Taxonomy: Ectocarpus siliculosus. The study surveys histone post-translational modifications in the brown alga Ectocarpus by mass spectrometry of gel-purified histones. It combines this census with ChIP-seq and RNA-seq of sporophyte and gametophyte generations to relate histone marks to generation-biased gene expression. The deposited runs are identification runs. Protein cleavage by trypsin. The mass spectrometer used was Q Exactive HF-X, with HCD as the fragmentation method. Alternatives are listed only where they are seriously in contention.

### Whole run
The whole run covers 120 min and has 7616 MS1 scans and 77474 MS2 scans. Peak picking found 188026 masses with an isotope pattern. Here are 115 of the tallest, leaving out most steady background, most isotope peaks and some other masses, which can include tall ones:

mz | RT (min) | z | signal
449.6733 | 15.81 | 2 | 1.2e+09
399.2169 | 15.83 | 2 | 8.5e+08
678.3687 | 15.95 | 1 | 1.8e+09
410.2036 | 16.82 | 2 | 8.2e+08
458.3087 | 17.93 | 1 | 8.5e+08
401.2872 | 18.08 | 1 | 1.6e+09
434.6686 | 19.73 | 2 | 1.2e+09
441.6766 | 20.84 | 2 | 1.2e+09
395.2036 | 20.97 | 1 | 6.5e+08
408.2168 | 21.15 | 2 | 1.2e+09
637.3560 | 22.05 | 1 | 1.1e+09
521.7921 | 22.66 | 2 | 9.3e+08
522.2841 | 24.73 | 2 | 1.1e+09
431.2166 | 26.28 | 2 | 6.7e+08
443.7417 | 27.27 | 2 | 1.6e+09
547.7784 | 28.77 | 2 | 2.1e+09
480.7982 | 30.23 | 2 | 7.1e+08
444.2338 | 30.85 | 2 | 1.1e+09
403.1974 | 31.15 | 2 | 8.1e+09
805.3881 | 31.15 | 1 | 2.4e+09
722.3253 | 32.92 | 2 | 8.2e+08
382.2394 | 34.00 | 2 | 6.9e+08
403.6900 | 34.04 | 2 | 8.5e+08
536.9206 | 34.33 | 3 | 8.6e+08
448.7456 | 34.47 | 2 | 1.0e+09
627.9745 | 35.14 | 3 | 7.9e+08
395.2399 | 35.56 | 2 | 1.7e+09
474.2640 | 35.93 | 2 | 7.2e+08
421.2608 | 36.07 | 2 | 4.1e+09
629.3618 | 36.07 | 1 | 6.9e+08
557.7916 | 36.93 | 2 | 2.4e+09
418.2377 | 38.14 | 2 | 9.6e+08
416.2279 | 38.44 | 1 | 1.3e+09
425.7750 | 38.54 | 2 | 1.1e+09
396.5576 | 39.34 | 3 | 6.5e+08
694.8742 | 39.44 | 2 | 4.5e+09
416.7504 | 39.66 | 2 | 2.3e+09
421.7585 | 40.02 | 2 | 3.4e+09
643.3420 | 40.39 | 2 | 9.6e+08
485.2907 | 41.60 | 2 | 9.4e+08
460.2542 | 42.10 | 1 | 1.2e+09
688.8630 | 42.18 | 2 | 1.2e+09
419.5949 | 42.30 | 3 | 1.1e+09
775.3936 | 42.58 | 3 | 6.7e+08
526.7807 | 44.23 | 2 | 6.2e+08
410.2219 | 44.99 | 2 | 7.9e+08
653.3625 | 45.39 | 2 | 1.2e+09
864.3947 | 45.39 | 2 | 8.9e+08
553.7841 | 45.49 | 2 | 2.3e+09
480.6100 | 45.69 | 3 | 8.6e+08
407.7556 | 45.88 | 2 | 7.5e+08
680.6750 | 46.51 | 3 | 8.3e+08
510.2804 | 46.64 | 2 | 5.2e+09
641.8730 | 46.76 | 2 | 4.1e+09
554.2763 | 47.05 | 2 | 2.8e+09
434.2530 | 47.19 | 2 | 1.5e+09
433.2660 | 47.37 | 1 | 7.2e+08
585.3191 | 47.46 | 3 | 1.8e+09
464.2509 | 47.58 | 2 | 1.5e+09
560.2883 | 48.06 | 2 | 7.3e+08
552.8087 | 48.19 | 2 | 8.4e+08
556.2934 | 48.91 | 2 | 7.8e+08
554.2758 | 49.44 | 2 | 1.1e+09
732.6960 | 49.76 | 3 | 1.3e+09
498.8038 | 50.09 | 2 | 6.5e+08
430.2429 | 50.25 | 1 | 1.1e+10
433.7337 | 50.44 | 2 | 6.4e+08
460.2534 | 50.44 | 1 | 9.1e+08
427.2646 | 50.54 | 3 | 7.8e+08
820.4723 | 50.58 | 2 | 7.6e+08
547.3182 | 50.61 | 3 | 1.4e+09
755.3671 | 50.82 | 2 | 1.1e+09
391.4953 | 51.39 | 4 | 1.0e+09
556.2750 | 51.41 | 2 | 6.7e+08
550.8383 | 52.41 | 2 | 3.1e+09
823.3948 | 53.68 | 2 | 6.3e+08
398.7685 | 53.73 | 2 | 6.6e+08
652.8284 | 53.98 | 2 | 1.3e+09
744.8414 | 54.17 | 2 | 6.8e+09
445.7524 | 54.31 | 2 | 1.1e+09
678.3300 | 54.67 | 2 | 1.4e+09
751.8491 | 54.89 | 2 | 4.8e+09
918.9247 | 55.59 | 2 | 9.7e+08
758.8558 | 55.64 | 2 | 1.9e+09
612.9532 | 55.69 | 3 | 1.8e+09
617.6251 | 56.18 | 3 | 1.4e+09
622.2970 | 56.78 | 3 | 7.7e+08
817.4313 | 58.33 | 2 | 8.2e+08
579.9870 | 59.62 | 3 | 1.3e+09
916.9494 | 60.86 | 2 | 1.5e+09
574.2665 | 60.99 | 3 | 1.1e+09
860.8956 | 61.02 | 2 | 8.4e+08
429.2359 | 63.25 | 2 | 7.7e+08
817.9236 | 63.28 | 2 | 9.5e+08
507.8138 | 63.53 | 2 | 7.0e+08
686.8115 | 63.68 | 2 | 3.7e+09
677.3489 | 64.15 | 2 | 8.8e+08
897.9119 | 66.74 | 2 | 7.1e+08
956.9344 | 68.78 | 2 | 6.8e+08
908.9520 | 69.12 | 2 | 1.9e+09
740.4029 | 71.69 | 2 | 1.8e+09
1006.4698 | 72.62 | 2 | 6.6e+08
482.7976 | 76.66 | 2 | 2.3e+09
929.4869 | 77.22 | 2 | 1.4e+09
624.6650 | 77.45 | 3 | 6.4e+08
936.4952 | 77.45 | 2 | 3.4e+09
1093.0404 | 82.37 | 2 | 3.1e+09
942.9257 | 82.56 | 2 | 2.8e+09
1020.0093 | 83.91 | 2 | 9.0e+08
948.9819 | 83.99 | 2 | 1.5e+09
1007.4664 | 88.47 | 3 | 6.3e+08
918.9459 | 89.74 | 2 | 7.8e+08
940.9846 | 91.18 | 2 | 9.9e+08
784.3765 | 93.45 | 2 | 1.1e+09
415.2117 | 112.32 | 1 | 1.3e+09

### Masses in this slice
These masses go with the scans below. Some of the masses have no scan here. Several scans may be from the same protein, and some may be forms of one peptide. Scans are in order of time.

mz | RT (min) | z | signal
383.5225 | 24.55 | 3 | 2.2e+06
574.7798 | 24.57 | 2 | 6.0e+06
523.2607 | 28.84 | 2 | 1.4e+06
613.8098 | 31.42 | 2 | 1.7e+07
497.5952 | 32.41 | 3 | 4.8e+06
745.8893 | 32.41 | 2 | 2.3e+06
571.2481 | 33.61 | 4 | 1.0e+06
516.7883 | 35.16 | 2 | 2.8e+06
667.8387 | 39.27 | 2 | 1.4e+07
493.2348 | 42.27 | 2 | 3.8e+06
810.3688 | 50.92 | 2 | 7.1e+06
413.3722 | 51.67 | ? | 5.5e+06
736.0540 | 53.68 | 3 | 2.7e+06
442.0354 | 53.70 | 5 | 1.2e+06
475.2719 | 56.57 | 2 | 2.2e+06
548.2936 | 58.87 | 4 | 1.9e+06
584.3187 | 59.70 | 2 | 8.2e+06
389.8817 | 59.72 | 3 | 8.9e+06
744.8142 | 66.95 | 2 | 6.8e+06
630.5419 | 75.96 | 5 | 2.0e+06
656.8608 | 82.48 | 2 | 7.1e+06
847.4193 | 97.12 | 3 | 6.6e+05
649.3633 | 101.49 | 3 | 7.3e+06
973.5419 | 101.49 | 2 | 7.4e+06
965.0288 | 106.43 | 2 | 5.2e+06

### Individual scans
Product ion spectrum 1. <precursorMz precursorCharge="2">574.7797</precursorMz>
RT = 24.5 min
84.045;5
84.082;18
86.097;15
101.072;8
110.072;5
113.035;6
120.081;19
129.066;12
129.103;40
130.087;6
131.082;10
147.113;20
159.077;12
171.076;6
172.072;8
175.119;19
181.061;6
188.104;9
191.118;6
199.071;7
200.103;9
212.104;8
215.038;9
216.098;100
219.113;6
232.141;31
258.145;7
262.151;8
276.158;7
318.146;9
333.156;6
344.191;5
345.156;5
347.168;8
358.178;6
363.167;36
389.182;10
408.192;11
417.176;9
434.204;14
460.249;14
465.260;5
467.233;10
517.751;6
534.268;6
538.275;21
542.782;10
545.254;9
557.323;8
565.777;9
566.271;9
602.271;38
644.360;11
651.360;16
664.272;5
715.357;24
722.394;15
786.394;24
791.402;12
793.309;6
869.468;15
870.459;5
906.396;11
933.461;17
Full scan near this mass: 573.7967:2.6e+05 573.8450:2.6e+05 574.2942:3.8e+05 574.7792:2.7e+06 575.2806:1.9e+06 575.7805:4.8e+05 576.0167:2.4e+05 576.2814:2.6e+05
Ranked matches:
#1 TNFAIGHNM[Oxidation]K (0.99)
Matched peaks: 147.113 = y1, 408.192 = y3, 545.254 = y4, 602.271 = y5, 715.357 = y6, 358.178 = y6++, 786.394 = y7, 933.461 = y8, 467.233 = y8++, 216.098 = b2, 363.167 = b3, 434.204 = b4, 129.103 = y1-H2O, 130.087 = y1-NH3, 344.191 = y3-CH4SO, 538.275 = y5-CH4SO, 651.360 = y6-CH4SO, 722.394 = y7-CH4SO, 869.468 = y8-CH4SO, 199.071 = b2-NH3, 345.156 = b3-H2O, 417.176 = b4-NH3, 188.104 = a2, 542.782 = p-CH4SO++, 565.777 = p-H2O++, 566.271 = p-NH3++, 191.118 = internal FA-CO, 219.113 = internal FA, 333.156 = internal NFA, 84.082 = imm K-NH3, 86.097 = imm L/I, 110.072 = imm H, 120.081 = imm F

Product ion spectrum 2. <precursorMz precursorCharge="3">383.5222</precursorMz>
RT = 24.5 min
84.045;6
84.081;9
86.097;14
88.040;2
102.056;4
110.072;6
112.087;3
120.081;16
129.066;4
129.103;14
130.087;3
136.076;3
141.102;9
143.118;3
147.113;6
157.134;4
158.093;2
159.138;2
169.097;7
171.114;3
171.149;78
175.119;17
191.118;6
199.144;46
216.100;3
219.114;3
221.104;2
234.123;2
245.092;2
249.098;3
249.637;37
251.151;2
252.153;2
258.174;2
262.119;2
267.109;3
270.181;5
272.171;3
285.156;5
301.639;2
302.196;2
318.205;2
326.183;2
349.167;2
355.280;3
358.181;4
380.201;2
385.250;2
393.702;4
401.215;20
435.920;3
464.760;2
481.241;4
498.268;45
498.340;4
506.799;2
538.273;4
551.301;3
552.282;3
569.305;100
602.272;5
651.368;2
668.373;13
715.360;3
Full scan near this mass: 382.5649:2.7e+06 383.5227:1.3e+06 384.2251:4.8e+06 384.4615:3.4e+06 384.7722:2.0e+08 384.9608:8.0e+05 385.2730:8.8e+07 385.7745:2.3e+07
Same neutral mass as scan 1, at another charge and at about the same time. Recurring here: scan 1's b2, y1, y5, y6 and y6++.
Ranked matches:
#1 TNFAIGHNM[Oxidation]K (0.90)
Matched peaks: 147.113 = y1, 602.272 = y5, 301.639 = y5++, 715.360 = y6, 358.181 = y6++, 393.702 = y7++, 216.100 = b2, 129.103 = y1-H2O, 130.087 = y1-NH3, 538.273 = y5-CH4SO, 326.183 = y6-CH4SO++, 84.081 = imm K-NH3, 86.097 = imm L/I, 110.072 = imm H, 120.081 = imm F

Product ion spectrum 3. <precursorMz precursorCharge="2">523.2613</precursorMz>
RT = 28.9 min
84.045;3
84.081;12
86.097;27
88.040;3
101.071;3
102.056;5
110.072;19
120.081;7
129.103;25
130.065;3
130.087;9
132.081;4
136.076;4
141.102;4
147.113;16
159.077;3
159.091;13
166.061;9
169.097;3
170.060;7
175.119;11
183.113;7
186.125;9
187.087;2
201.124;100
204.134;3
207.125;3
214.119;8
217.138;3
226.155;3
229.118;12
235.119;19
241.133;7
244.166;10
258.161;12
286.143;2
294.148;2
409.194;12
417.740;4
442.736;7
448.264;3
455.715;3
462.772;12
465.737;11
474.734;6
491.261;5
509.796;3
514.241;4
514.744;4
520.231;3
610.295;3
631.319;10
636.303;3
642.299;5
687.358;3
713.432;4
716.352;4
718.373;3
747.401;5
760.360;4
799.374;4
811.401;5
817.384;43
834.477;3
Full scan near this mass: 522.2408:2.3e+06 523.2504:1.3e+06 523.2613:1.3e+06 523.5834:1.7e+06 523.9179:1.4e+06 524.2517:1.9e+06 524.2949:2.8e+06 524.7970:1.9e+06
Ranked matches:
#1 PHFGELAM[Oxidation]K (0.45)
Matched peaks: 147.113 = y1, 294.148 = y2, 811.401 = y7, 474.734 = y8++, 235.119 = b2, 129.103 = y1-H2O, 130.087 = y1-NH3, 747.401 = y7-CH4SO, 442.736 = y8-CH4SO++, 207.125 = a2, 491.261 = p-CH4SO++, 514.744 = p-NH3++, 84.045 = imm E-H2O, 84.081 = imm K-NH3, 86.097 = imm L/I, 102.056 = imm E, 110.072 = imm H, 120.081 = imm F

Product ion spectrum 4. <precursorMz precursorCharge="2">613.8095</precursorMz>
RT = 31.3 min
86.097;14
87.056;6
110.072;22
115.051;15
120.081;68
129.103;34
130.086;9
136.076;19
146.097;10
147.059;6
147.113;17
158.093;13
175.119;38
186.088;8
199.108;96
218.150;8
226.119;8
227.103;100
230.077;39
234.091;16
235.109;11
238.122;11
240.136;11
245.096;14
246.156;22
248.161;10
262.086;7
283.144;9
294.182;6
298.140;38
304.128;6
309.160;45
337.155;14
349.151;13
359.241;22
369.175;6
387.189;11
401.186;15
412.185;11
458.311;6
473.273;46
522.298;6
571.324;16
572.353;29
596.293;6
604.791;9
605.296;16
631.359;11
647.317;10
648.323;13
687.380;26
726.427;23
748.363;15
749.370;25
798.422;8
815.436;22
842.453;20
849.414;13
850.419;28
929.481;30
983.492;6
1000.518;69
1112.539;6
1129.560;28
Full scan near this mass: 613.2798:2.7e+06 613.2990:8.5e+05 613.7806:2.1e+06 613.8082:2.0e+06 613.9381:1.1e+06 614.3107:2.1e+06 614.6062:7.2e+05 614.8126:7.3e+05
Ranked matches:
#1 PEANQDNVLAR (0.99)
Matched peaks: 175.119 = y1, 246.156 = y2, 359.241 = y3, 458.311 = y4, 572.353 = y5, 687.380 = y6, 815.436 = y7, 929.481 = y8, 1000.518 = y9, 1129.560 = y10, 227.103 = b2, 298.140 = b3, 412.185 = b4, 158.093 = y1-NH3, 983.492 = y9-NH3, 1112.539 = y10-NH3, 199.108 = a2, 605.296 = p-NH3++, 186.088 = internal AN, 230.077 = internal DN, 86.097 = imm L/I, 87.056 = imm N

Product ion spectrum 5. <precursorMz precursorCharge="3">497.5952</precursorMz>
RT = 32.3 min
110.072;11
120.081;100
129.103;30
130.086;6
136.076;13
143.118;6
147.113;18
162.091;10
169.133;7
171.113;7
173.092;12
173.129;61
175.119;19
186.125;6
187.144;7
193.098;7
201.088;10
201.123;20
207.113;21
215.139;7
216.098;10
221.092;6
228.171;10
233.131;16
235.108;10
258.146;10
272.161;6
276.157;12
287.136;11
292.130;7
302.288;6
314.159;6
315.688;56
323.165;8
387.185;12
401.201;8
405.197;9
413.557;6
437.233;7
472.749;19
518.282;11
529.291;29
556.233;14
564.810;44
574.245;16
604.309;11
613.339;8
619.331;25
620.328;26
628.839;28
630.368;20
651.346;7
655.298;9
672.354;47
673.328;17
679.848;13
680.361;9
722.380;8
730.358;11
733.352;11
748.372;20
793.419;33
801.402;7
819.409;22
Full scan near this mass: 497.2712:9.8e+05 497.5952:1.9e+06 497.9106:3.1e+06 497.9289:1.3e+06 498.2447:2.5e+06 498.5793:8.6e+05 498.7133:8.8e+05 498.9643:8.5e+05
Ranked matches:
#1 FSQALAQDPTTRR (0.99)
Matched peaks: 175.119 = y1, 630.368 = y5, 315.688 = y5++, 437.233 = y7++, 472.749 = y8++, 529.291 = y9++, 564.810 = y10++, 628.839 = y11++, 672.354 = y12++, 235.108 = b2, 613.339 = y5-NH3, 620.328 = y11-NH3++, 207.113 = a2, 216.098 = internal SQ, 287.136 = internal SQA, 120.081 = imm F
Likely also present: GKEDGSVAETLEEK/3 at m/z 497.91, with 147.113 = y1, 186.125 = b2, 276.157 = y2, 405.197 = y3, 518.282 = y4, 574.245 = b6, 619.331 = y5, 748.372 = y6, 819.409 = y7

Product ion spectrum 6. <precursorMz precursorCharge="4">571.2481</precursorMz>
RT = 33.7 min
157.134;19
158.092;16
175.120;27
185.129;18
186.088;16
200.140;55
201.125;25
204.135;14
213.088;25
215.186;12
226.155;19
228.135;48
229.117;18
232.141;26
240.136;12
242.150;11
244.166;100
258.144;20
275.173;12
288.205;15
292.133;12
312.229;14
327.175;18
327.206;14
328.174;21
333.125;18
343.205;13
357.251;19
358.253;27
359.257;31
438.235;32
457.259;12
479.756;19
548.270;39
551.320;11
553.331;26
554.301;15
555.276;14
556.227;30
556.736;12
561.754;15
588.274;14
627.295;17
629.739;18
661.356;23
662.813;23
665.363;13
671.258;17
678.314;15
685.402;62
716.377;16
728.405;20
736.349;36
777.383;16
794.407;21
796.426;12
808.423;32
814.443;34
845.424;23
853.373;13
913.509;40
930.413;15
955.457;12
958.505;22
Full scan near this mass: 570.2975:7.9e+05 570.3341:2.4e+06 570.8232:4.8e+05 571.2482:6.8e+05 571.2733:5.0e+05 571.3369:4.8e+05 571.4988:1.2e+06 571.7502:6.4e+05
Ranked matches:
#1 TAHDFETHDGM[Oxidation]TEENLYQK (0.90)
Matched peaks: 275.173 = y2, 438.235 = y3, 551.320 = y4, 665.363 = y5, 794.407 = y6, 556.227 = b10++, 629.739 = b11++, 258.144 = y2-NH3, 777.383 = y6-NH3, 671.258 = b12-H2O++

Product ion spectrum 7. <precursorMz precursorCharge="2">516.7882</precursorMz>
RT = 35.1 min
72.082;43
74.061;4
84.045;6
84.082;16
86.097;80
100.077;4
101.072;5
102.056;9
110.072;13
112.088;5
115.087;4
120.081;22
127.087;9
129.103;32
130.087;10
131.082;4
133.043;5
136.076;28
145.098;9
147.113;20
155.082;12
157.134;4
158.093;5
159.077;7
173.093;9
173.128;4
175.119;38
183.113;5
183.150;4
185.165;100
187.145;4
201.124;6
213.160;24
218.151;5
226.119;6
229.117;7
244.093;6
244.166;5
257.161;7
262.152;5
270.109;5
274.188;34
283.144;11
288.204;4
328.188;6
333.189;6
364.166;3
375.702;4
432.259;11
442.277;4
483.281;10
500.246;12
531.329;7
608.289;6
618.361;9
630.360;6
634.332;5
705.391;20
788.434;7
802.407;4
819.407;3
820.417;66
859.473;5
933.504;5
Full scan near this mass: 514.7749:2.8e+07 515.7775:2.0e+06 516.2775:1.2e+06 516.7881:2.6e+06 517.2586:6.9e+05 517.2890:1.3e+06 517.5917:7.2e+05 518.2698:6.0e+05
Ranked matches:
#1 VIDSSVVASR (0.99)
Matched peaks: 175.119 = y1, 262.152 = y2, 333.189 = y3, 432.259 = y4, 531.329 = y5, 618.361 = y6, 705.391 = y7, 820.417 = y8, 933.504 = y9, 213.160 = b2, 328.188 = b3, 158.093 = y1-NH3, 257.161 = y5-H2O++, 802.407 = y8-H2O, 185.165 = a2, 131.082 = internal AS-CO, 159.077 = internal AS, 201.124 = internal ID-CO, 229.117 = internal ID, 72.082 = imm V, 86.097 = imm L/I, 112.088 = imm R-NH3

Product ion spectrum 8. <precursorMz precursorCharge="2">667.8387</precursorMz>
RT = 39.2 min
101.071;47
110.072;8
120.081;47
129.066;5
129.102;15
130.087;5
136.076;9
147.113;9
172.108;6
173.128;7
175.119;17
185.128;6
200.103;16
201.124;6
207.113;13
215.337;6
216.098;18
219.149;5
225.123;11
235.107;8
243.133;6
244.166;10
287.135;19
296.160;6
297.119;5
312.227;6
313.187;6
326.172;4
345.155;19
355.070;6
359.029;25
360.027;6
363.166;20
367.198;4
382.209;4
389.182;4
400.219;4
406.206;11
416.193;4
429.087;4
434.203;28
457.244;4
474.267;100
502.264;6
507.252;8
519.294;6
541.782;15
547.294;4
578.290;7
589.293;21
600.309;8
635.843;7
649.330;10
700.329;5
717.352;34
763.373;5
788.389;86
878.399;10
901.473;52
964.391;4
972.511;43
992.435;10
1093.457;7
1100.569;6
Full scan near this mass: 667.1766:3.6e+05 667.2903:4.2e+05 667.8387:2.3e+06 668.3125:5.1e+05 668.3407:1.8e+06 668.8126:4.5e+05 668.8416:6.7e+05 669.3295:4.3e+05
Compared with scan 5, the neutral mass is about 156.10 Da lighter. The peaks in common include that scan's b2 and y1. Shifted by that mass: that scan's y5 to 474.267 (y4 here).
Ranked matches:
#1 FSQALAQDPTTR (0.99)
Matched peaks: 175.119 = y1, 474.267 = y4, 589.293 = y5, 717.352 = y6, 788.389 = y7, 901.473 = y8, 972.511 = y9, 1100.569 = y10, 235.107 = b2, 363.166 = b3, 434.203 = b4, 457.244 = y4-NH3, 700.329 = y6-NH3, 541.782 = y10-H2O++, 345.155 = b3-H2O, 416.193 = b4-H2O, 600.309 = b6-H2O, 207.113 = a2, 406.206 = a4, 172.108 = internal QA-CO, 185.128 = internal AL, 200.103 = internal QA, 216.098 = internal SQ, 287.135 = internal SQA, 313.187 = internal QAL, 400.219 = internal SQAL, 101.071 = imm Q, 120.081 = imm F

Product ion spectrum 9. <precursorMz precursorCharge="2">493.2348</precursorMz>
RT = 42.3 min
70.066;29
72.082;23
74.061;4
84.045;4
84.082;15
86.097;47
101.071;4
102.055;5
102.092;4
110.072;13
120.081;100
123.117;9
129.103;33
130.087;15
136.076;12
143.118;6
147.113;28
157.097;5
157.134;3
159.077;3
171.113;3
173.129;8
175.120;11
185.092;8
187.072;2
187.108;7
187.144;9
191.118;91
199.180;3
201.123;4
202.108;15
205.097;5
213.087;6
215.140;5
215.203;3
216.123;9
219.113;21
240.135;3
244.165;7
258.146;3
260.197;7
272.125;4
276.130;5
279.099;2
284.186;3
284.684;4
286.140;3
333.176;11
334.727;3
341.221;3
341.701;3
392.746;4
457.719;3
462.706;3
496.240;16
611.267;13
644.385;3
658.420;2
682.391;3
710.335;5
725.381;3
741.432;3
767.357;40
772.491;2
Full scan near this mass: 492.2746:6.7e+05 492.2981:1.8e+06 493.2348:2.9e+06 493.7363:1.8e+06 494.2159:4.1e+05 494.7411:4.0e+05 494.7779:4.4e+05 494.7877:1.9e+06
Ranked matches:
#1 AFGVDYGEK (0.99)
Matched peaks: 147.113 = y1, 333.176 = y3, 496.240 = y4, 611.267 = y5, 710.335 = y6, 767.357 = y7, 457.719 = y8++, 219.113 = b2, 129.103 = y1-H2O, 130.087 = y1-NH3, 258.146 = y2-H2O, 191.118 = a2, 157.097 = internal GV, 159.077 = internal GE-CO, 187.072 = internal GE, 205.097 = internal FG, 272.125 = internal GVD, 279.099 = internal DY, 72.082 = imm V, 84.045 = imm E-H2O, 84.082 = imm K-NH3, 102.055 = imm E, 120.081 = imm F, 136.076 = imm Y

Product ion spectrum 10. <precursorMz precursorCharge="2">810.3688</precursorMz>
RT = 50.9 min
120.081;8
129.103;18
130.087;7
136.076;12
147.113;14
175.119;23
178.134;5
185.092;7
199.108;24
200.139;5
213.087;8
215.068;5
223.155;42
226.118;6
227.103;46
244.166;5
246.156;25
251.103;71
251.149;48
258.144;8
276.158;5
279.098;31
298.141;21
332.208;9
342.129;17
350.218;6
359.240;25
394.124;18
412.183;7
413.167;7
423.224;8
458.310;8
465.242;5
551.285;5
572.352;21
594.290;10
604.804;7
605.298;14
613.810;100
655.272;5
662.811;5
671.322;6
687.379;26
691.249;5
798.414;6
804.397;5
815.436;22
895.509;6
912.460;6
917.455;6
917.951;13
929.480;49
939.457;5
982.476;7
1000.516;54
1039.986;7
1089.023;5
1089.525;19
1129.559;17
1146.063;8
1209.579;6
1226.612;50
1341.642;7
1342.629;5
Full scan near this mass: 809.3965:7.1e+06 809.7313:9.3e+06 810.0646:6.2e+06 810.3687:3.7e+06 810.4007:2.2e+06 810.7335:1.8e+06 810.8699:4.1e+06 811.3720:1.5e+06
Relative to scan 4, the neutral mass is about 393.12 Da heavier. Shared peaks include scan 4's y3, y4, y5, y6, y7, y8, y9 and y10.
Ranked matches:
#1 DYDPEANQDNVLAR (0.99)
Matched peaks: 175.119 = y1, 246.156 = y2, 359.240 = y3, 458.310 = y4, 572.352 = y5, 687.379 = y6, 815.436 = y7, 929.480 = y8, 465.242 = y8++, 1000.516 = y9, 1129.559 = y10, 1226.612 = y11, 613.810 = y11++, 1341.642 = y12, 671.322 = y12++, 279.098 = b2, 394.124 = b3, 798.414 = y7-NH3, 912.460 = y8-NH3, 1209.579 = y11-NH3, 604.804 = y11-H2O++, 605.298 = y11-NH3++, 662.811 = y12-NH3++, 251.103 = a2, 185.092 = internal DP-CO, 199.108 = internal PE-CO, 213.087 = internal DP, 227.103 = internal PE, 298.141 = internal PEA, 342.129 = internal DPE, 412.183 = internal PEAN, 413.167 = internal DPEA, 655.272 = internal PEANQD, 136.076 = imm Y

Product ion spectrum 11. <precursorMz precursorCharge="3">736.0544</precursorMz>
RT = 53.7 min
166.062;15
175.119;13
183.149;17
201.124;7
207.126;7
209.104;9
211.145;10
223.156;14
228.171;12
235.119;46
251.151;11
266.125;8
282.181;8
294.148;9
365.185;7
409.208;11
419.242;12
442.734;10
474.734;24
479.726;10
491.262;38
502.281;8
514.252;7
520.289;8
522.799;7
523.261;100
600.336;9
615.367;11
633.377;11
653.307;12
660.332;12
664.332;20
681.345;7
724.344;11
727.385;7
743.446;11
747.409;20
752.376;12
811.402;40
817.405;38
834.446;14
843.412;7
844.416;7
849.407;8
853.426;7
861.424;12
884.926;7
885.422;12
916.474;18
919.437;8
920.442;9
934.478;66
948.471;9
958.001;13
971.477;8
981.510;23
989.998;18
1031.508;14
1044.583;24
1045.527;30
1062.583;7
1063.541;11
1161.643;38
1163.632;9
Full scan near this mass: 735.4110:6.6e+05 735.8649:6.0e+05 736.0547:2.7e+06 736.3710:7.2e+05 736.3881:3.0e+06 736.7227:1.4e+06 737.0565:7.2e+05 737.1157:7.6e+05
Ranked matches:
#1 VKPIAHTIWDPHFGELAM[Oxidation]K (0.99)
Matched peaks: 294.148 = y2, 365.185 = y3, 664.332 = y6, 811.402 = y7, 474.734 = y8++, 523.261 = y9++, 849.407 = y14++, 884.926 = y15++, 989.998 = y17++, 660.332 = y17+++, 228.171 = b2, 1161.643 = b10, 600.336 = y6-CH4SO, 747.409 = y7-CH4SO, 442.734 = y8-CH4SO++, 981.510 = y9-CH4SO, 491.262 = y9-CH4SO++, 514.252 = y9-H2O++, 817.405 = y14-CH4SO++, 958.001 = y17-CH4SO++, 211.145 = b2-NH3, 282.181 = internal PIA, 419.242 = internal PIAH, 520.289 = internal PIAHT, 885.422 = y15++ M+1

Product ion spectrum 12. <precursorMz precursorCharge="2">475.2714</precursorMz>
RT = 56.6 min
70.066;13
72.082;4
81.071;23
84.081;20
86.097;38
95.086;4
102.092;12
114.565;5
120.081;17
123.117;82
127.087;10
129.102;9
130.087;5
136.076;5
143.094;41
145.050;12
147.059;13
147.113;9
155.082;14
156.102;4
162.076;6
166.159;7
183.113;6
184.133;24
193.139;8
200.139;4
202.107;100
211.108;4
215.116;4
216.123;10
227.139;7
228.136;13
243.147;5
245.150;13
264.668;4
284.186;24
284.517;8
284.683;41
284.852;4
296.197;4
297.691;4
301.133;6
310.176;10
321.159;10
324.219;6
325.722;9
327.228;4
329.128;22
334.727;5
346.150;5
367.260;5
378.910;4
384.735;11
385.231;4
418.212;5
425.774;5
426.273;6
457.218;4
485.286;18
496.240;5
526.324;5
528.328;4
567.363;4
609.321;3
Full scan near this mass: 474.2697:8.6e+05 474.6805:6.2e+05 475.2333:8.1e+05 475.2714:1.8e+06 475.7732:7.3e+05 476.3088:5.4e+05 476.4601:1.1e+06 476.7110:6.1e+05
Ranked matches:
#1 LNLLADYK (0.90)
Matched peaks: 147.113 = y1, 310.176 = y2, 496.240 = y4, 609.321 = y5, 228.136 = b2, 129.102 = y1-H2O, 130.087 = y1-NH3, 211.108 = b2-NH3, 200.139 = a2, 84.081 = imm K-NH3, 86.097 = imm L/I, 136.076 = imm Y

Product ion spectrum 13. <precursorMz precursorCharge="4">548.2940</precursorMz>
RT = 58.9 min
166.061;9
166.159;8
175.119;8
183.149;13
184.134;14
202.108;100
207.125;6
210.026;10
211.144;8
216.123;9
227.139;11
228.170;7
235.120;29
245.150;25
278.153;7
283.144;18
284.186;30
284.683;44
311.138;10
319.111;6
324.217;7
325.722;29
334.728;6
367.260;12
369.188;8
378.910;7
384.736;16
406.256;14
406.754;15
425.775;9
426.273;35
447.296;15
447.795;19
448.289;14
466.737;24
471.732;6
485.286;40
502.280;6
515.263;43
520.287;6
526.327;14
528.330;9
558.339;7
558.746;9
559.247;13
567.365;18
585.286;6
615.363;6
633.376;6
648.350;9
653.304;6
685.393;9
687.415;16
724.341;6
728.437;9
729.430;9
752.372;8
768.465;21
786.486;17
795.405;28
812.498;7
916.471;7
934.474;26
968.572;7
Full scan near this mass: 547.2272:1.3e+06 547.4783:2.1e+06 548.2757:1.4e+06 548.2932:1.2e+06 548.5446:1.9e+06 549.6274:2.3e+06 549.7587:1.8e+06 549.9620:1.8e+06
Compared with scan 11, this peptide measures about 15.99 Da lighter. Recurring here: that scan's b2. Shifted by that mass, divided by the ion's charge: scan 11's y2 to 278.153, y7 to 795.405, y8++ to 466.737, y9++ to 515.263.
Ranked matches:
#1 VKPIAHTIWDPHFGELAMK (0.90)
Matched peaks: 278.153 = y2, 795.405 = y7, 466.737 = y8++, 515.263 = y9++, 228.170 = b2, 211.144 = b2-NH3

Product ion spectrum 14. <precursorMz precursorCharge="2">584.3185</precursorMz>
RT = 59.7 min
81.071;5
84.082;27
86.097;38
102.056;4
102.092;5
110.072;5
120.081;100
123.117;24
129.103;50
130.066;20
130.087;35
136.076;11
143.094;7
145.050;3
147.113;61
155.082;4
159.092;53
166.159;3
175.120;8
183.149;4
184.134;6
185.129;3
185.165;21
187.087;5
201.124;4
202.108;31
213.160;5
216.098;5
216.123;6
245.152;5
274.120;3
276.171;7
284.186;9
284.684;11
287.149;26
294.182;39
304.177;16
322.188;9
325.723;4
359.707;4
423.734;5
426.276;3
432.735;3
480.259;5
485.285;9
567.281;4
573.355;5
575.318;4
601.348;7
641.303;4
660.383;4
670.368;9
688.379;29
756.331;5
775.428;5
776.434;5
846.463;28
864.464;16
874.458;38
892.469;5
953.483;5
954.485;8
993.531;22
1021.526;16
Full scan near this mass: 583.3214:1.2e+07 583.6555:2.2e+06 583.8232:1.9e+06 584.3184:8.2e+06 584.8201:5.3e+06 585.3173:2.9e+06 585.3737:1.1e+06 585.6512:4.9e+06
Ranked matches:
#1 FRPSLSWFK (0.99)
Matched peaks: 147.113 = y1, 294.182 = y2, 480.259 = y3, 864.464 = y7, 432.735 = y7++, 304.177 = b2, 601.348 = b5, 688.379 = b6, 874.458 = b7, 1021.526 = b8, 129.103 = y1-H2O, 130.087 = y1-NH3, 276.171 = y2-H2O, 423.734 = y7-H2O++, 287.149 = b2-NH3, 670.368 = b6-H2O, 573.355 = a5, 660.383 = a6, 846.463 = a7, 993.531 = a8, 575.318 = p-H2O++, 201.124 = internal SL, 274.120 = internal SW, 84.082 = imm K-NH3, 86.097 = imm L/I, 120.081 = imm F, 159.092 = imm W

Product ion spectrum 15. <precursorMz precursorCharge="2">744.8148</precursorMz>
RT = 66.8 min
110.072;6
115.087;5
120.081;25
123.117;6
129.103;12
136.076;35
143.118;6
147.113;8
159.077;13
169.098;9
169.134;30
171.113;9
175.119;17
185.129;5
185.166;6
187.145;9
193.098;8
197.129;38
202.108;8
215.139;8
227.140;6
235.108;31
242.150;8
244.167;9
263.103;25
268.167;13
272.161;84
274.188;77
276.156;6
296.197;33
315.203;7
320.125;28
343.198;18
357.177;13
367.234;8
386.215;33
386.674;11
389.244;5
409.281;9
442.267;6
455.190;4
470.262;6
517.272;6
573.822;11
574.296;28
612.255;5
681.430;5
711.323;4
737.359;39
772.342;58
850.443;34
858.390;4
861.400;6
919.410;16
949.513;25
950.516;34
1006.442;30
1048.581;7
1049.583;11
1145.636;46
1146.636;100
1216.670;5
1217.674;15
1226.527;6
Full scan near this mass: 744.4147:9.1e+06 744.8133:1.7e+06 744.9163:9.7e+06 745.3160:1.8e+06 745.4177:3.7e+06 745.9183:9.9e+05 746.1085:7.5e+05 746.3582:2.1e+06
Ranked matches:
#1 DFGYSFPC[Propionamide]DGPGR (0.70)
Matched peaks: 175.119 = y1, 386.215 = y4, 772.342 = y7, 386.674 = y7++, 919.410 = y8, 1006.442 = y9, 1226.527 = y11, 263.103 = b2, 320.125 = b3, 235.108 = a2, 455.190 = internal FGYS, 120.081 = imm F, 136.076 = imm Y

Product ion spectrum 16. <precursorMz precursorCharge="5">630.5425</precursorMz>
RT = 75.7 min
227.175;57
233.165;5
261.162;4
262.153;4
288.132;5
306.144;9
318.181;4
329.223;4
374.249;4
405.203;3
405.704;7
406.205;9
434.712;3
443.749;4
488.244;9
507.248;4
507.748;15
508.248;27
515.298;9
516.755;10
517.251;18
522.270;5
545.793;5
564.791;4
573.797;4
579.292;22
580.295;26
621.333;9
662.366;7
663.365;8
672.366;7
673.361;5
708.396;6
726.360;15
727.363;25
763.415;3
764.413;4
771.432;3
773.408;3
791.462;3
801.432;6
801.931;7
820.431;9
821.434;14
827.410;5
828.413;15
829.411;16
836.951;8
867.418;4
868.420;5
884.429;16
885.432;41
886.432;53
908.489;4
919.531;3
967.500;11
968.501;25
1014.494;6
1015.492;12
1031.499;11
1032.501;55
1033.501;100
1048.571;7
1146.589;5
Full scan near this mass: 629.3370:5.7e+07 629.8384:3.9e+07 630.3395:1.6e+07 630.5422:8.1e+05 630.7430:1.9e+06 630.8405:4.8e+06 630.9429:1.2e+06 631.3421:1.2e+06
Ranked matches:
#1 LNHHLTGLFGVSSLAWTGHLVHVAIPESR (0.90)
Matched peaks: 262.153 = y2, 488.244 = y4, 672.366 = y6, 771.432 = y7, 908.489 = y8, 708.396 = y13++, 801.432 = y14++, 836.951 = y15++, 773.408 = b7, 443.749 = b8++, 545.793 = b10++, 673.361 = b13-H2O++, 801.931 = y14++ M+1
Likely also present: LLFGTFGSLM[Oxidation]R/2 at m/z 629.34, with 227.175 = b2, 522.270 = y4, 579.292 = y5, 726.360 = y6, 827.410 = y7, 884.429 = y8, 1031.499 = y9

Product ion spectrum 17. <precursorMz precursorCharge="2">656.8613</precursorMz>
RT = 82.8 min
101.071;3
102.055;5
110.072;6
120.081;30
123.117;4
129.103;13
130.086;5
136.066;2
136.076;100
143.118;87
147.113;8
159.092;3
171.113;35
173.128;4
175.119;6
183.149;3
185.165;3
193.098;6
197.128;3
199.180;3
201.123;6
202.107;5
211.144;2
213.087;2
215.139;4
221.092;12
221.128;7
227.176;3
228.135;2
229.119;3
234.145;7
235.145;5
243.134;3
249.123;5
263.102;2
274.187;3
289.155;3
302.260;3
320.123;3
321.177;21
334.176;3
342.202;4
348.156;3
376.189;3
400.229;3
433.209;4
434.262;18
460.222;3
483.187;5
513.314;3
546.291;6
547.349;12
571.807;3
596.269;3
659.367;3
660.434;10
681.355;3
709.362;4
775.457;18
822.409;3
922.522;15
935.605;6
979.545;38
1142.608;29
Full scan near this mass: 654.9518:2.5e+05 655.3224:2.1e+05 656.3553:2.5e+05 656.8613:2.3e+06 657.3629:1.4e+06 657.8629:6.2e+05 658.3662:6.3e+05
Ranked matches:
#1 AVYGFDLLLSSK (0.99)
Matched peaks: 147.113 = y1, 234.145 = y2, 321.177 = y3, 434.262 = y4, 547.349 = y5, 660.434 = y6, 775.457 = y7, 922.522 = y8, 979.545 = y9, 1142.608 = y10, 571.807 = y10++, 171.113 = b2, 334.176 = b3, 129.103 = y1-H2O, 130.086 = y1-NH3, 143.118 = a2, 173.128 = internal LS-CO, 193.098 = internal YG-CO, 199.180 = internal LL-CO, 201.123 = internal LS, 221.092 = internal YG, 227.176 = internal LL, 229.119 = internal DL, 263.102 = internal FD, 320.123 = internal GFD, 342.202 = internal DLL, 376.189 = internal FDL, 433.209 = internal GFDL, 483.187 = internal YGFD, 120.081 = imm F, 136.076 = imm Y

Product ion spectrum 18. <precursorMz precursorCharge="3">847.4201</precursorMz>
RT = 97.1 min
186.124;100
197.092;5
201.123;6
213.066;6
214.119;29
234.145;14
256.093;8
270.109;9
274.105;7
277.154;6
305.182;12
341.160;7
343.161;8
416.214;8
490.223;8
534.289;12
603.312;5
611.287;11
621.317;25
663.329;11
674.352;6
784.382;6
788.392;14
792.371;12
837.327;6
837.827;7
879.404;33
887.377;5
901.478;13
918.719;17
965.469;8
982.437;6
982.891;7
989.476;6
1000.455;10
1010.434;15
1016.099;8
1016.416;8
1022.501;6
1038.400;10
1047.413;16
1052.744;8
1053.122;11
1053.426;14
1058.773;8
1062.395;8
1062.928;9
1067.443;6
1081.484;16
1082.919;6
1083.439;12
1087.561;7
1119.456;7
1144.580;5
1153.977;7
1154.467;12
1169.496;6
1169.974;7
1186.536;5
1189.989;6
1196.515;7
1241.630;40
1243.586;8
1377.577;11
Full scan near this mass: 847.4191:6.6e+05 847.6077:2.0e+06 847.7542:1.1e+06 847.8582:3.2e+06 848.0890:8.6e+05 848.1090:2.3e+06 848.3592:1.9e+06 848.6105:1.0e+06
Ranked matches:
#1 ESPASAAGSEIWLPGWINAINNDK (0.90)
Matched peaks: 490.223 = y4, 603.312 = y5, 674.352 = y6, 788.392 = y7, 901.478 = y8, 1087.561 = y9, 1144.580 = y10, 1241.630 = y11, 621.317 = y11++, 887.377 = b10, 1000.455 = b11, 1186.536 = b12, 982.437 = b11-H2O, 256.093 = internal GSE-H2O, 274.105 = internal GSE, 341.160 = internal PGW, 343.161 = internal SPAS

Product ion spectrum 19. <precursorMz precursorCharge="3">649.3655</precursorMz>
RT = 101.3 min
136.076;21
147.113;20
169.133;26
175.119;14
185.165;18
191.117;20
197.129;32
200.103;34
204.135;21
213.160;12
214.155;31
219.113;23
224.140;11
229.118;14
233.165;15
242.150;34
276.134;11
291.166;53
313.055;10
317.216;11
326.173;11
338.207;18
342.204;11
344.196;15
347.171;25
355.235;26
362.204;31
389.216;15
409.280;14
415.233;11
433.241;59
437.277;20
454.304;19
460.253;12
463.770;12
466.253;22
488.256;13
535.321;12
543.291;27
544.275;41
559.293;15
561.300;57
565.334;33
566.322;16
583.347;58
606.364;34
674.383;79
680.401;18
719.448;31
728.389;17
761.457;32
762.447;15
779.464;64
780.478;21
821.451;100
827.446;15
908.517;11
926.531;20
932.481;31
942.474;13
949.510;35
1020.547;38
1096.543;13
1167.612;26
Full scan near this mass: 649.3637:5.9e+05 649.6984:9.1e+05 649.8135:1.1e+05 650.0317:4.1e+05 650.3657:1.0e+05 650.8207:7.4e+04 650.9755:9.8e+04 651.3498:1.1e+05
Ranked matches:
#1 QILVEPVFAQFIQAASGK (0.99)
Matched peaks: 147.113 = y1, 204.135 = y2, 291.166 = y3, 362.204 = y4, 433.241 = y5, 561.300 = y6, 674.383 = y7, 821.451 = y8, 949.510 = y9, 1020.547 = y10, 1167.612 = y11, 242.150 = b2, 355.235 = b3, 454.304 = b4, 583.347 = b5, 680.401 = b6, 779.464 = b7, 926.531 = b8, 344.196 = y4-H2O, 415.233 = y5-H2O, 543.291 = y6-H2O, 544.275 = y6-NH3, 932.481 = y9-NH3, 466.253 = y9-H2O++, 224.140 = b2-H2O, 338.207 = b3-NH3, 437.277 = b4-NH3, 565.334 = b5-H2O, 566.322 = b5-NH3, 761.457 = b7-H2O, 762.447 = b7-NH3, 908.517 = b8-H2O, 214.155 = a2, 169.133 = internal PV-CO, 185.165 = internal LV-CO, 191.117 = internal FA-CO, 197.129 = internal PV, 200.103 = internal AQ, 213.160 = internal LV, 219.113 = internal FA, 229.118 = internal VE, 276.134 = internal QF, 326.173 = internal VEP, 342.204 = internal LVE, 347.171 = internal FAQ, 389.216 = internal QFI, 460.253 = internal AQFI
Likely also present: KLDEEIVDATLLAFAGLK/3 at m/z 649.37, with 317.216 = y3, 535.321 = y5, 606.364 = y6, 719.448 = y7, 827.446 = b7, 942.474 = b8

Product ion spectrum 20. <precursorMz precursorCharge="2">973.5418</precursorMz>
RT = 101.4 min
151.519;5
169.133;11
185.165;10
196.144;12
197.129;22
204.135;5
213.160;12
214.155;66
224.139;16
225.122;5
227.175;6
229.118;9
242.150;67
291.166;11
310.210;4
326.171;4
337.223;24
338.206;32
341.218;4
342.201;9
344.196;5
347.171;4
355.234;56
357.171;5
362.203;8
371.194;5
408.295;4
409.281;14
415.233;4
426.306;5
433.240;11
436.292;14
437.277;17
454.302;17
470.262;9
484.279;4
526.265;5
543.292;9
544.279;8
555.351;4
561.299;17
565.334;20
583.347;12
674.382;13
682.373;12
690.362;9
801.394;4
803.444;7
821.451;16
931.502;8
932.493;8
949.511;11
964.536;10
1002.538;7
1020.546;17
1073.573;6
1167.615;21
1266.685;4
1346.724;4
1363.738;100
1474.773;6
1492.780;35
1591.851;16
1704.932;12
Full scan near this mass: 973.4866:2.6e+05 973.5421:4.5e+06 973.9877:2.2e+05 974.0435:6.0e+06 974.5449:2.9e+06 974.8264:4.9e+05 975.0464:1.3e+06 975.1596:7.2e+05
The same neutral mass as scan 19, in a different charge state and at about the same time. The peaks in common include that scan's y4, y5, y6, y7, y8, y9, y10 and y11.
Ranked matches:
#1 QILVEPVFAQFIQAASGK (0.99)
Matched peaks: 204.135 = y2, 291.166 = y3, 362.203 = y4, 433.240 = y5, 561.299 = y6, 674.382 = y7, 821.451 = y8, 949.511 = y9, 1020.546 = y10, 1167.615 = y11, 1266.685 = y12, 1363.738 = y13, 682.373 = y13++, 1492.780 = y14, 1591.851 = y15, 1704.932 = y16, 242.150 = b2, 355.234 = b3, 454.302 = b4, 583.347 = b5, 344.196 = y4-H2O, 415.233 = y5-H2O, 543.292 = y6-H2O, 803.444 = y8-H2O, 931.502 = y9-H2O, 1002.538 = y10-H2O, 1474.773 = y14-H2O, 224.139 = b2-H2O, 225.122 = b2-NH3, 337.223 = b3-H2O, 338.206 = b3-NH3, 436.292 = b4-H2O, 437.277 = b4-NH3, 565.334 = b5-H2O, 214.155 = a2, 426.306 = a4, 555.351 = a5, 964.536 = p-H2O++, 169.133 = internal PV-CO, 185.165 = internal LV-CO, 197.129 = internal PV, 213.160 = internal LV, 227.175 = internal IL, 229.118 = internal VE, 326.171 = internal VEP, 342.201 = internal LVE, 347.171 = internal FAQ, 690.362 = internal PVFAQF

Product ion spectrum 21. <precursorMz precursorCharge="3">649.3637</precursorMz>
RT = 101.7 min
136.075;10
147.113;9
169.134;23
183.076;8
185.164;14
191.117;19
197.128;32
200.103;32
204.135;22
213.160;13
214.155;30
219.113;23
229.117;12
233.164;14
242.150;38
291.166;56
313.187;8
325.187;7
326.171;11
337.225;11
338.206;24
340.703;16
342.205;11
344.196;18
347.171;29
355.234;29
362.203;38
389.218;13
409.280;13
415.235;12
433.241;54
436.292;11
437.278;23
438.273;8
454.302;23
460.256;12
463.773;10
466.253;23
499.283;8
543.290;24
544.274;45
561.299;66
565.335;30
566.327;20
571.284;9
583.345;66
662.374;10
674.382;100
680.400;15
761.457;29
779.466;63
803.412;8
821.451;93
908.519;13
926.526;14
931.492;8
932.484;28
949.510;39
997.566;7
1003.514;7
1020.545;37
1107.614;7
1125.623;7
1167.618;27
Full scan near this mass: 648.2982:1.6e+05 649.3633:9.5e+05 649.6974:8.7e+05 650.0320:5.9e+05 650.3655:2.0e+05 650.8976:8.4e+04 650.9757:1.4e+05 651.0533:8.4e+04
Same neutral mass as scan 20, in a different charge state and at about the same time. Recurring here: that scan's y4, y5, y6, y7, y8, y9, y10 and y11.
Ranked matches:
#1 QILVEPVFAQFIQAASGK (0.99)
Matched peaks: 147.113 = y1, 204.135 = y2, 291.166 = y3, 362.203 = y4, 433.241 = y5, 561.299 = y6, 674.382 = y7, 821.451 = y8, 949.510 = y9, 1020.545 = y10, 1167.618 = y11, 242.150 = b2, 355.234 = b3, 454.302 = b4, 583.345 = b5, 680.400 = b6, 779.466 = b7, 926.526 = b8, 997.566 = b9, 1125.623 = b10, 344.196 = y4-H2O, 543.290 = y6-H2O, 544.274 = y6-NH3, 931.492 = y9-H2O, 932.484 = y9-NH3, 466.253 = y9-H2O++, 1003.514 = y10-NH3, 337.225 = b3-H2O, 338.206 = b3-NH3, 436.292 = b4-H2O, 437.278 = b4-NH3, 565.335 = b5-H2O, 761.457 = b7-H2O, 908.519 = b8-H2O, 1107.614 = b10-H2O, 214.155 = a2, 169.134 = internal PV-CO, 185.164 = internal LV-CO, 191.117 = internal FA-CO, 197.128 = internal PV, 200.103 = internal AQ, 213.160 = internal LV, 219.113 = internal FA, 229.117 = internal VE, 313.187 = internal IQA, 326.171 = internal VEP, 342.205 = internal LVE, 347.171 = internal FAQ, 389.218 = internal QFI, 415.235 = internal PVFA, 460.256 = internal AQFI

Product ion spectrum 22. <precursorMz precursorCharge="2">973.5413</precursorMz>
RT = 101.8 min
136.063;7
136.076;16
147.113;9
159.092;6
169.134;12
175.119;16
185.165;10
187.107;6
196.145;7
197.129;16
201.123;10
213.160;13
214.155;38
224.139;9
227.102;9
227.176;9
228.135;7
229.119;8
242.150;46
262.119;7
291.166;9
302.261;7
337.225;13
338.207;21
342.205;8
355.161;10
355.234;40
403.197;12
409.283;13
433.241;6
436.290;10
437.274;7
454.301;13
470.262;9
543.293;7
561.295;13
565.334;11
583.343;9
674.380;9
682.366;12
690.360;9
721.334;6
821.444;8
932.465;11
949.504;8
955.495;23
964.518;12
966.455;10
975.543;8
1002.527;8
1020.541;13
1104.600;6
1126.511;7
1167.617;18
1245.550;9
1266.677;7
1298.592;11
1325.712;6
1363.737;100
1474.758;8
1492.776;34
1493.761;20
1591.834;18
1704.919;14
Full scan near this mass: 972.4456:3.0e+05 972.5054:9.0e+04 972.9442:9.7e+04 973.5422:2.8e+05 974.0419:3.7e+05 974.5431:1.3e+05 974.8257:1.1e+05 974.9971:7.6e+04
Same precursor as scan 20 and at about the same time. Recurring here: that scan's y10, y11, y12, y13, y13++, y14, y15 and y16.
Ranked matches:
#1 QILVEPVFAQFIQAASGK (0.99)
Matched peaks: 147.113 = y1, 291.166 = y3, 433.241 = y5, 561.295 = y6, 674.380 = y7, 821.444 = y8, 949.504 = y9, 1020.541 = y10, 1167.617 = y11, 1266.677 = y12, 1363.737 = y13, 682.366 = y13++, 1492.776 = y14, 1591.834 = y15, 1704.919 = y16, 242.150 = b2, 355.234 = b3, 454.301 = b4, 583.343 = b5, 187.107 = y2-NH3, 543.293 = y6-H2O, 932.465 = y9-NH3, 1002.527 = y10-H2O, 1474.758 = y14-H2O, 224.139 = b2-H2O, 337.225 = b3-H2O, 338.207 = b3-NH3, 436.290 = b4-H2O, 437.274 = b4-NH3, 565.334 = b5-H2O, 214.155 = a2, 964.518 = p-H2O++, 169.134 = internal PV-CO, 185.165 = internal LV-CO, 197.129 = internal PV, 201.123 = internal VE-CO, 213.160 = internal LV, 227.102 = internal EP, 227.176 = internal IL, 229.119 = internal VE, 690.360 = internal PVFAQF

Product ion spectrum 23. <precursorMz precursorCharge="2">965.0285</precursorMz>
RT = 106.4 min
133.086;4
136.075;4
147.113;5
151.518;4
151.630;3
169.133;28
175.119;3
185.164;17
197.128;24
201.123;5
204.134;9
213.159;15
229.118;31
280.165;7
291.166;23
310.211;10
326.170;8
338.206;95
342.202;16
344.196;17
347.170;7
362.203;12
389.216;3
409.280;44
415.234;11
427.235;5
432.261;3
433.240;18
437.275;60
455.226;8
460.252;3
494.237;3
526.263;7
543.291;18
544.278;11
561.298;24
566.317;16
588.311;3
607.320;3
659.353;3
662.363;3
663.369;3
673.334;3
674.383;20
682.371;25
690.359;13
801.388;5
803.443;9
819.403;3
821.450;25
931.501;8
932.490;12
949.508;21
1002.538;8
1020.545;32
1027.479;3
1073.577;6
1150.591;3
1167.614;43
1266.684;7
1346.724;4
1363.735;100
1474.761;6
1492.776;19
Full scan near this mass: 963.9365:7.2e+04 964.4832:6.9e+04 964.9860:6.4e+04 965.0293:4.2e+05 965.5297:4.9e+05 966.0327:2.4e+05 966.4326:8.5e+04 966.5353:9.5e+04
Compared with scan 22, the neutral mass is about 17.03 Da lighter. Recurring here: scan 22's y8, y9, y10, y11, y12, y13, y13++ and y14. Shifted by that mass: scan 22's b3 to 338.206, b4 to 437.275, b5 to 566.317.
Ranked matches:
#1 [Gln->pyro-Glu]-QILVEPVFAQFIQAASGK (0.99)
Matched peaks: 147.113 = y1, 204.134 = y2, 291.166 = y3, 362.203 = y4, 433.240 = y5, 561.298 = y6, 674.383 = y7, 821.450 = y8, 949.508 = y9, 1020.545 = y10, 1167.614 = y11, 1266.684 = y12, 1363.735 = y13, 682.371 = y13++, 1492.776 = y14, 338.206 = b3, 437.275 = b4, 566.317 = b5, 663.369 = b6, 344.196 = y4-H2O, 415.234 = y5-H2O, 543.291 = y6-H2O, 803.443 = y8-H2O, 931.501 = y9-H2O, 932.490 = y9-NH3, 1002.538 = y10-H2O, 1150.591 = y11-NH3, 1474.761 = y14-H2O, 197.128 = a2, 310.211 = a3, 409.280 = a4, 185.164 = internal LV-CO, 201.123 = internal VE-CO, 213.159 = internal LV, 229.118 = internal VE, 326.170 = internal VEP, 342.202 = internal LVE, 347.170 = internal FAQ, 389.216 = internal QFI, 460.252 = internal AQFI, 494.237 = internal FAQF, 690.359 = internal PVFAQF

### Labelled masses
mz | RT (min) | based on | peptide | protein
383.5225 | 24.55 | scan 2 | TNFAIGHNM[Oxidation]K | psaB
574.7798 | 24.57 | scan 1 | TNFAIGHNM[Oxidation]K | psaB
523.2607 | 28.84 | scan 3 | PHFGELAM[Oxidation]K (only a guess) | psaB, if the peptide is right
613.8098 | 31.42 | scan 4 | PEANQDNVLAR | psaB
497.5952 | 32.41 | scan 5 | FSQALAQDPTTRR | psaB
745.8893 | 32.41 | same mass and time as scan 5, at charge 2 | FSQALAQDPTTRR | psaB
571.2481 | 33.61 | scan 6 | TAHDFETHDGM[Oxidation]TEENLYQK | psaB
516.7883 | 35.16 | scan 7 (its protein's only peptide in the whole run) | VIDSSVVASR | Acetyltransferase (Isoleucine patch superfamily protein) (D8LSV4) (rests on one peptide)
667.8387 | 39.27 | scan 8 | FSQALAQDPTTR | psaB
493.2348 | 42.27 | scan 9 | AFGVDYGEK | Uncharacterized protein (D8LCN9)
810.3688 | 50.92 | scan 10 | DYDPEANQDNVLAR | psaB
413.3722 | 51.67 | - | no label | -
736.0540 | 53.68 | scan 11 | VKPIAHTIWDPHFGELAM[Oxidation]K | psaB
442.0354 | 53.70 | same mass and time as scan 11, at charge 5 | VKPIAHTIWDPHFGELAM[Oxidation]K | psaB
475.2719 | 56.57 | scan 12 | LNLLADYK | Uncharacterized protein (D8LCN9)
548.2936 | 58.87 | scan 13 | VKPIAHTIWDPHFGELAMK | psaB
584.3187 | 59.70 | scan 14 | FRPSLSWFK | psaB
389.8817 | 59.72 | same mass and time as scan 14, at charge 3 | FRPSLSWFK | psaB
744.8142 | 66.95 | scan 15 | DFGYSFPC[Propionamide]DGPGR (uncertain) | psaB, if the peptide is right
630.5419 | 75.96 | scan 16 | LNHHLTGLFGVSSLAWTGHLVHVAIPESR | psaB
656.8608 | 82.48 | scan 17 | AVYGFDLLLSSK | psaB
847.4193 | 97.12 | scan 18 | ESPASAAGSEIWLPGWINAINNDK | psaB
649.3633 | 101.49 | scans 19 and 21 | QILVEPVFAQFIQAASGK | psaB
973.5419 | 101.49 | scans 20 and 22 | QILVEPVFAQFIQAASGK | psaB
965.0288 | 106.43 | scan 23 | [Gln->pyro-Glu]-QILVEPVFAQFIQAASGK | psaB

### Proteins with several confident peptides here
- Scans 1, 2, 4, 5, 6, 8, 10, 11, 13, 14, 16, 17, 18, 19, 20, 21, 22 and 23: 12 peptides of Photosystem I P700 chlorophyll a apoprotein A2 (psaB, D1J7A4). These scans cover residues 8-20, 27-45, 84-102, 161-169, 175-203, 293-302, 397-410 and 452-505 of its 734 residues. Scans 3 and 15 may belong here too.
- Scans 9 and 12: 2 peptides of Uncharacterized protein (Esi_0011_0107, D8LCN9). These scans cover residues 299-307 and 338-345 of its 399 residues.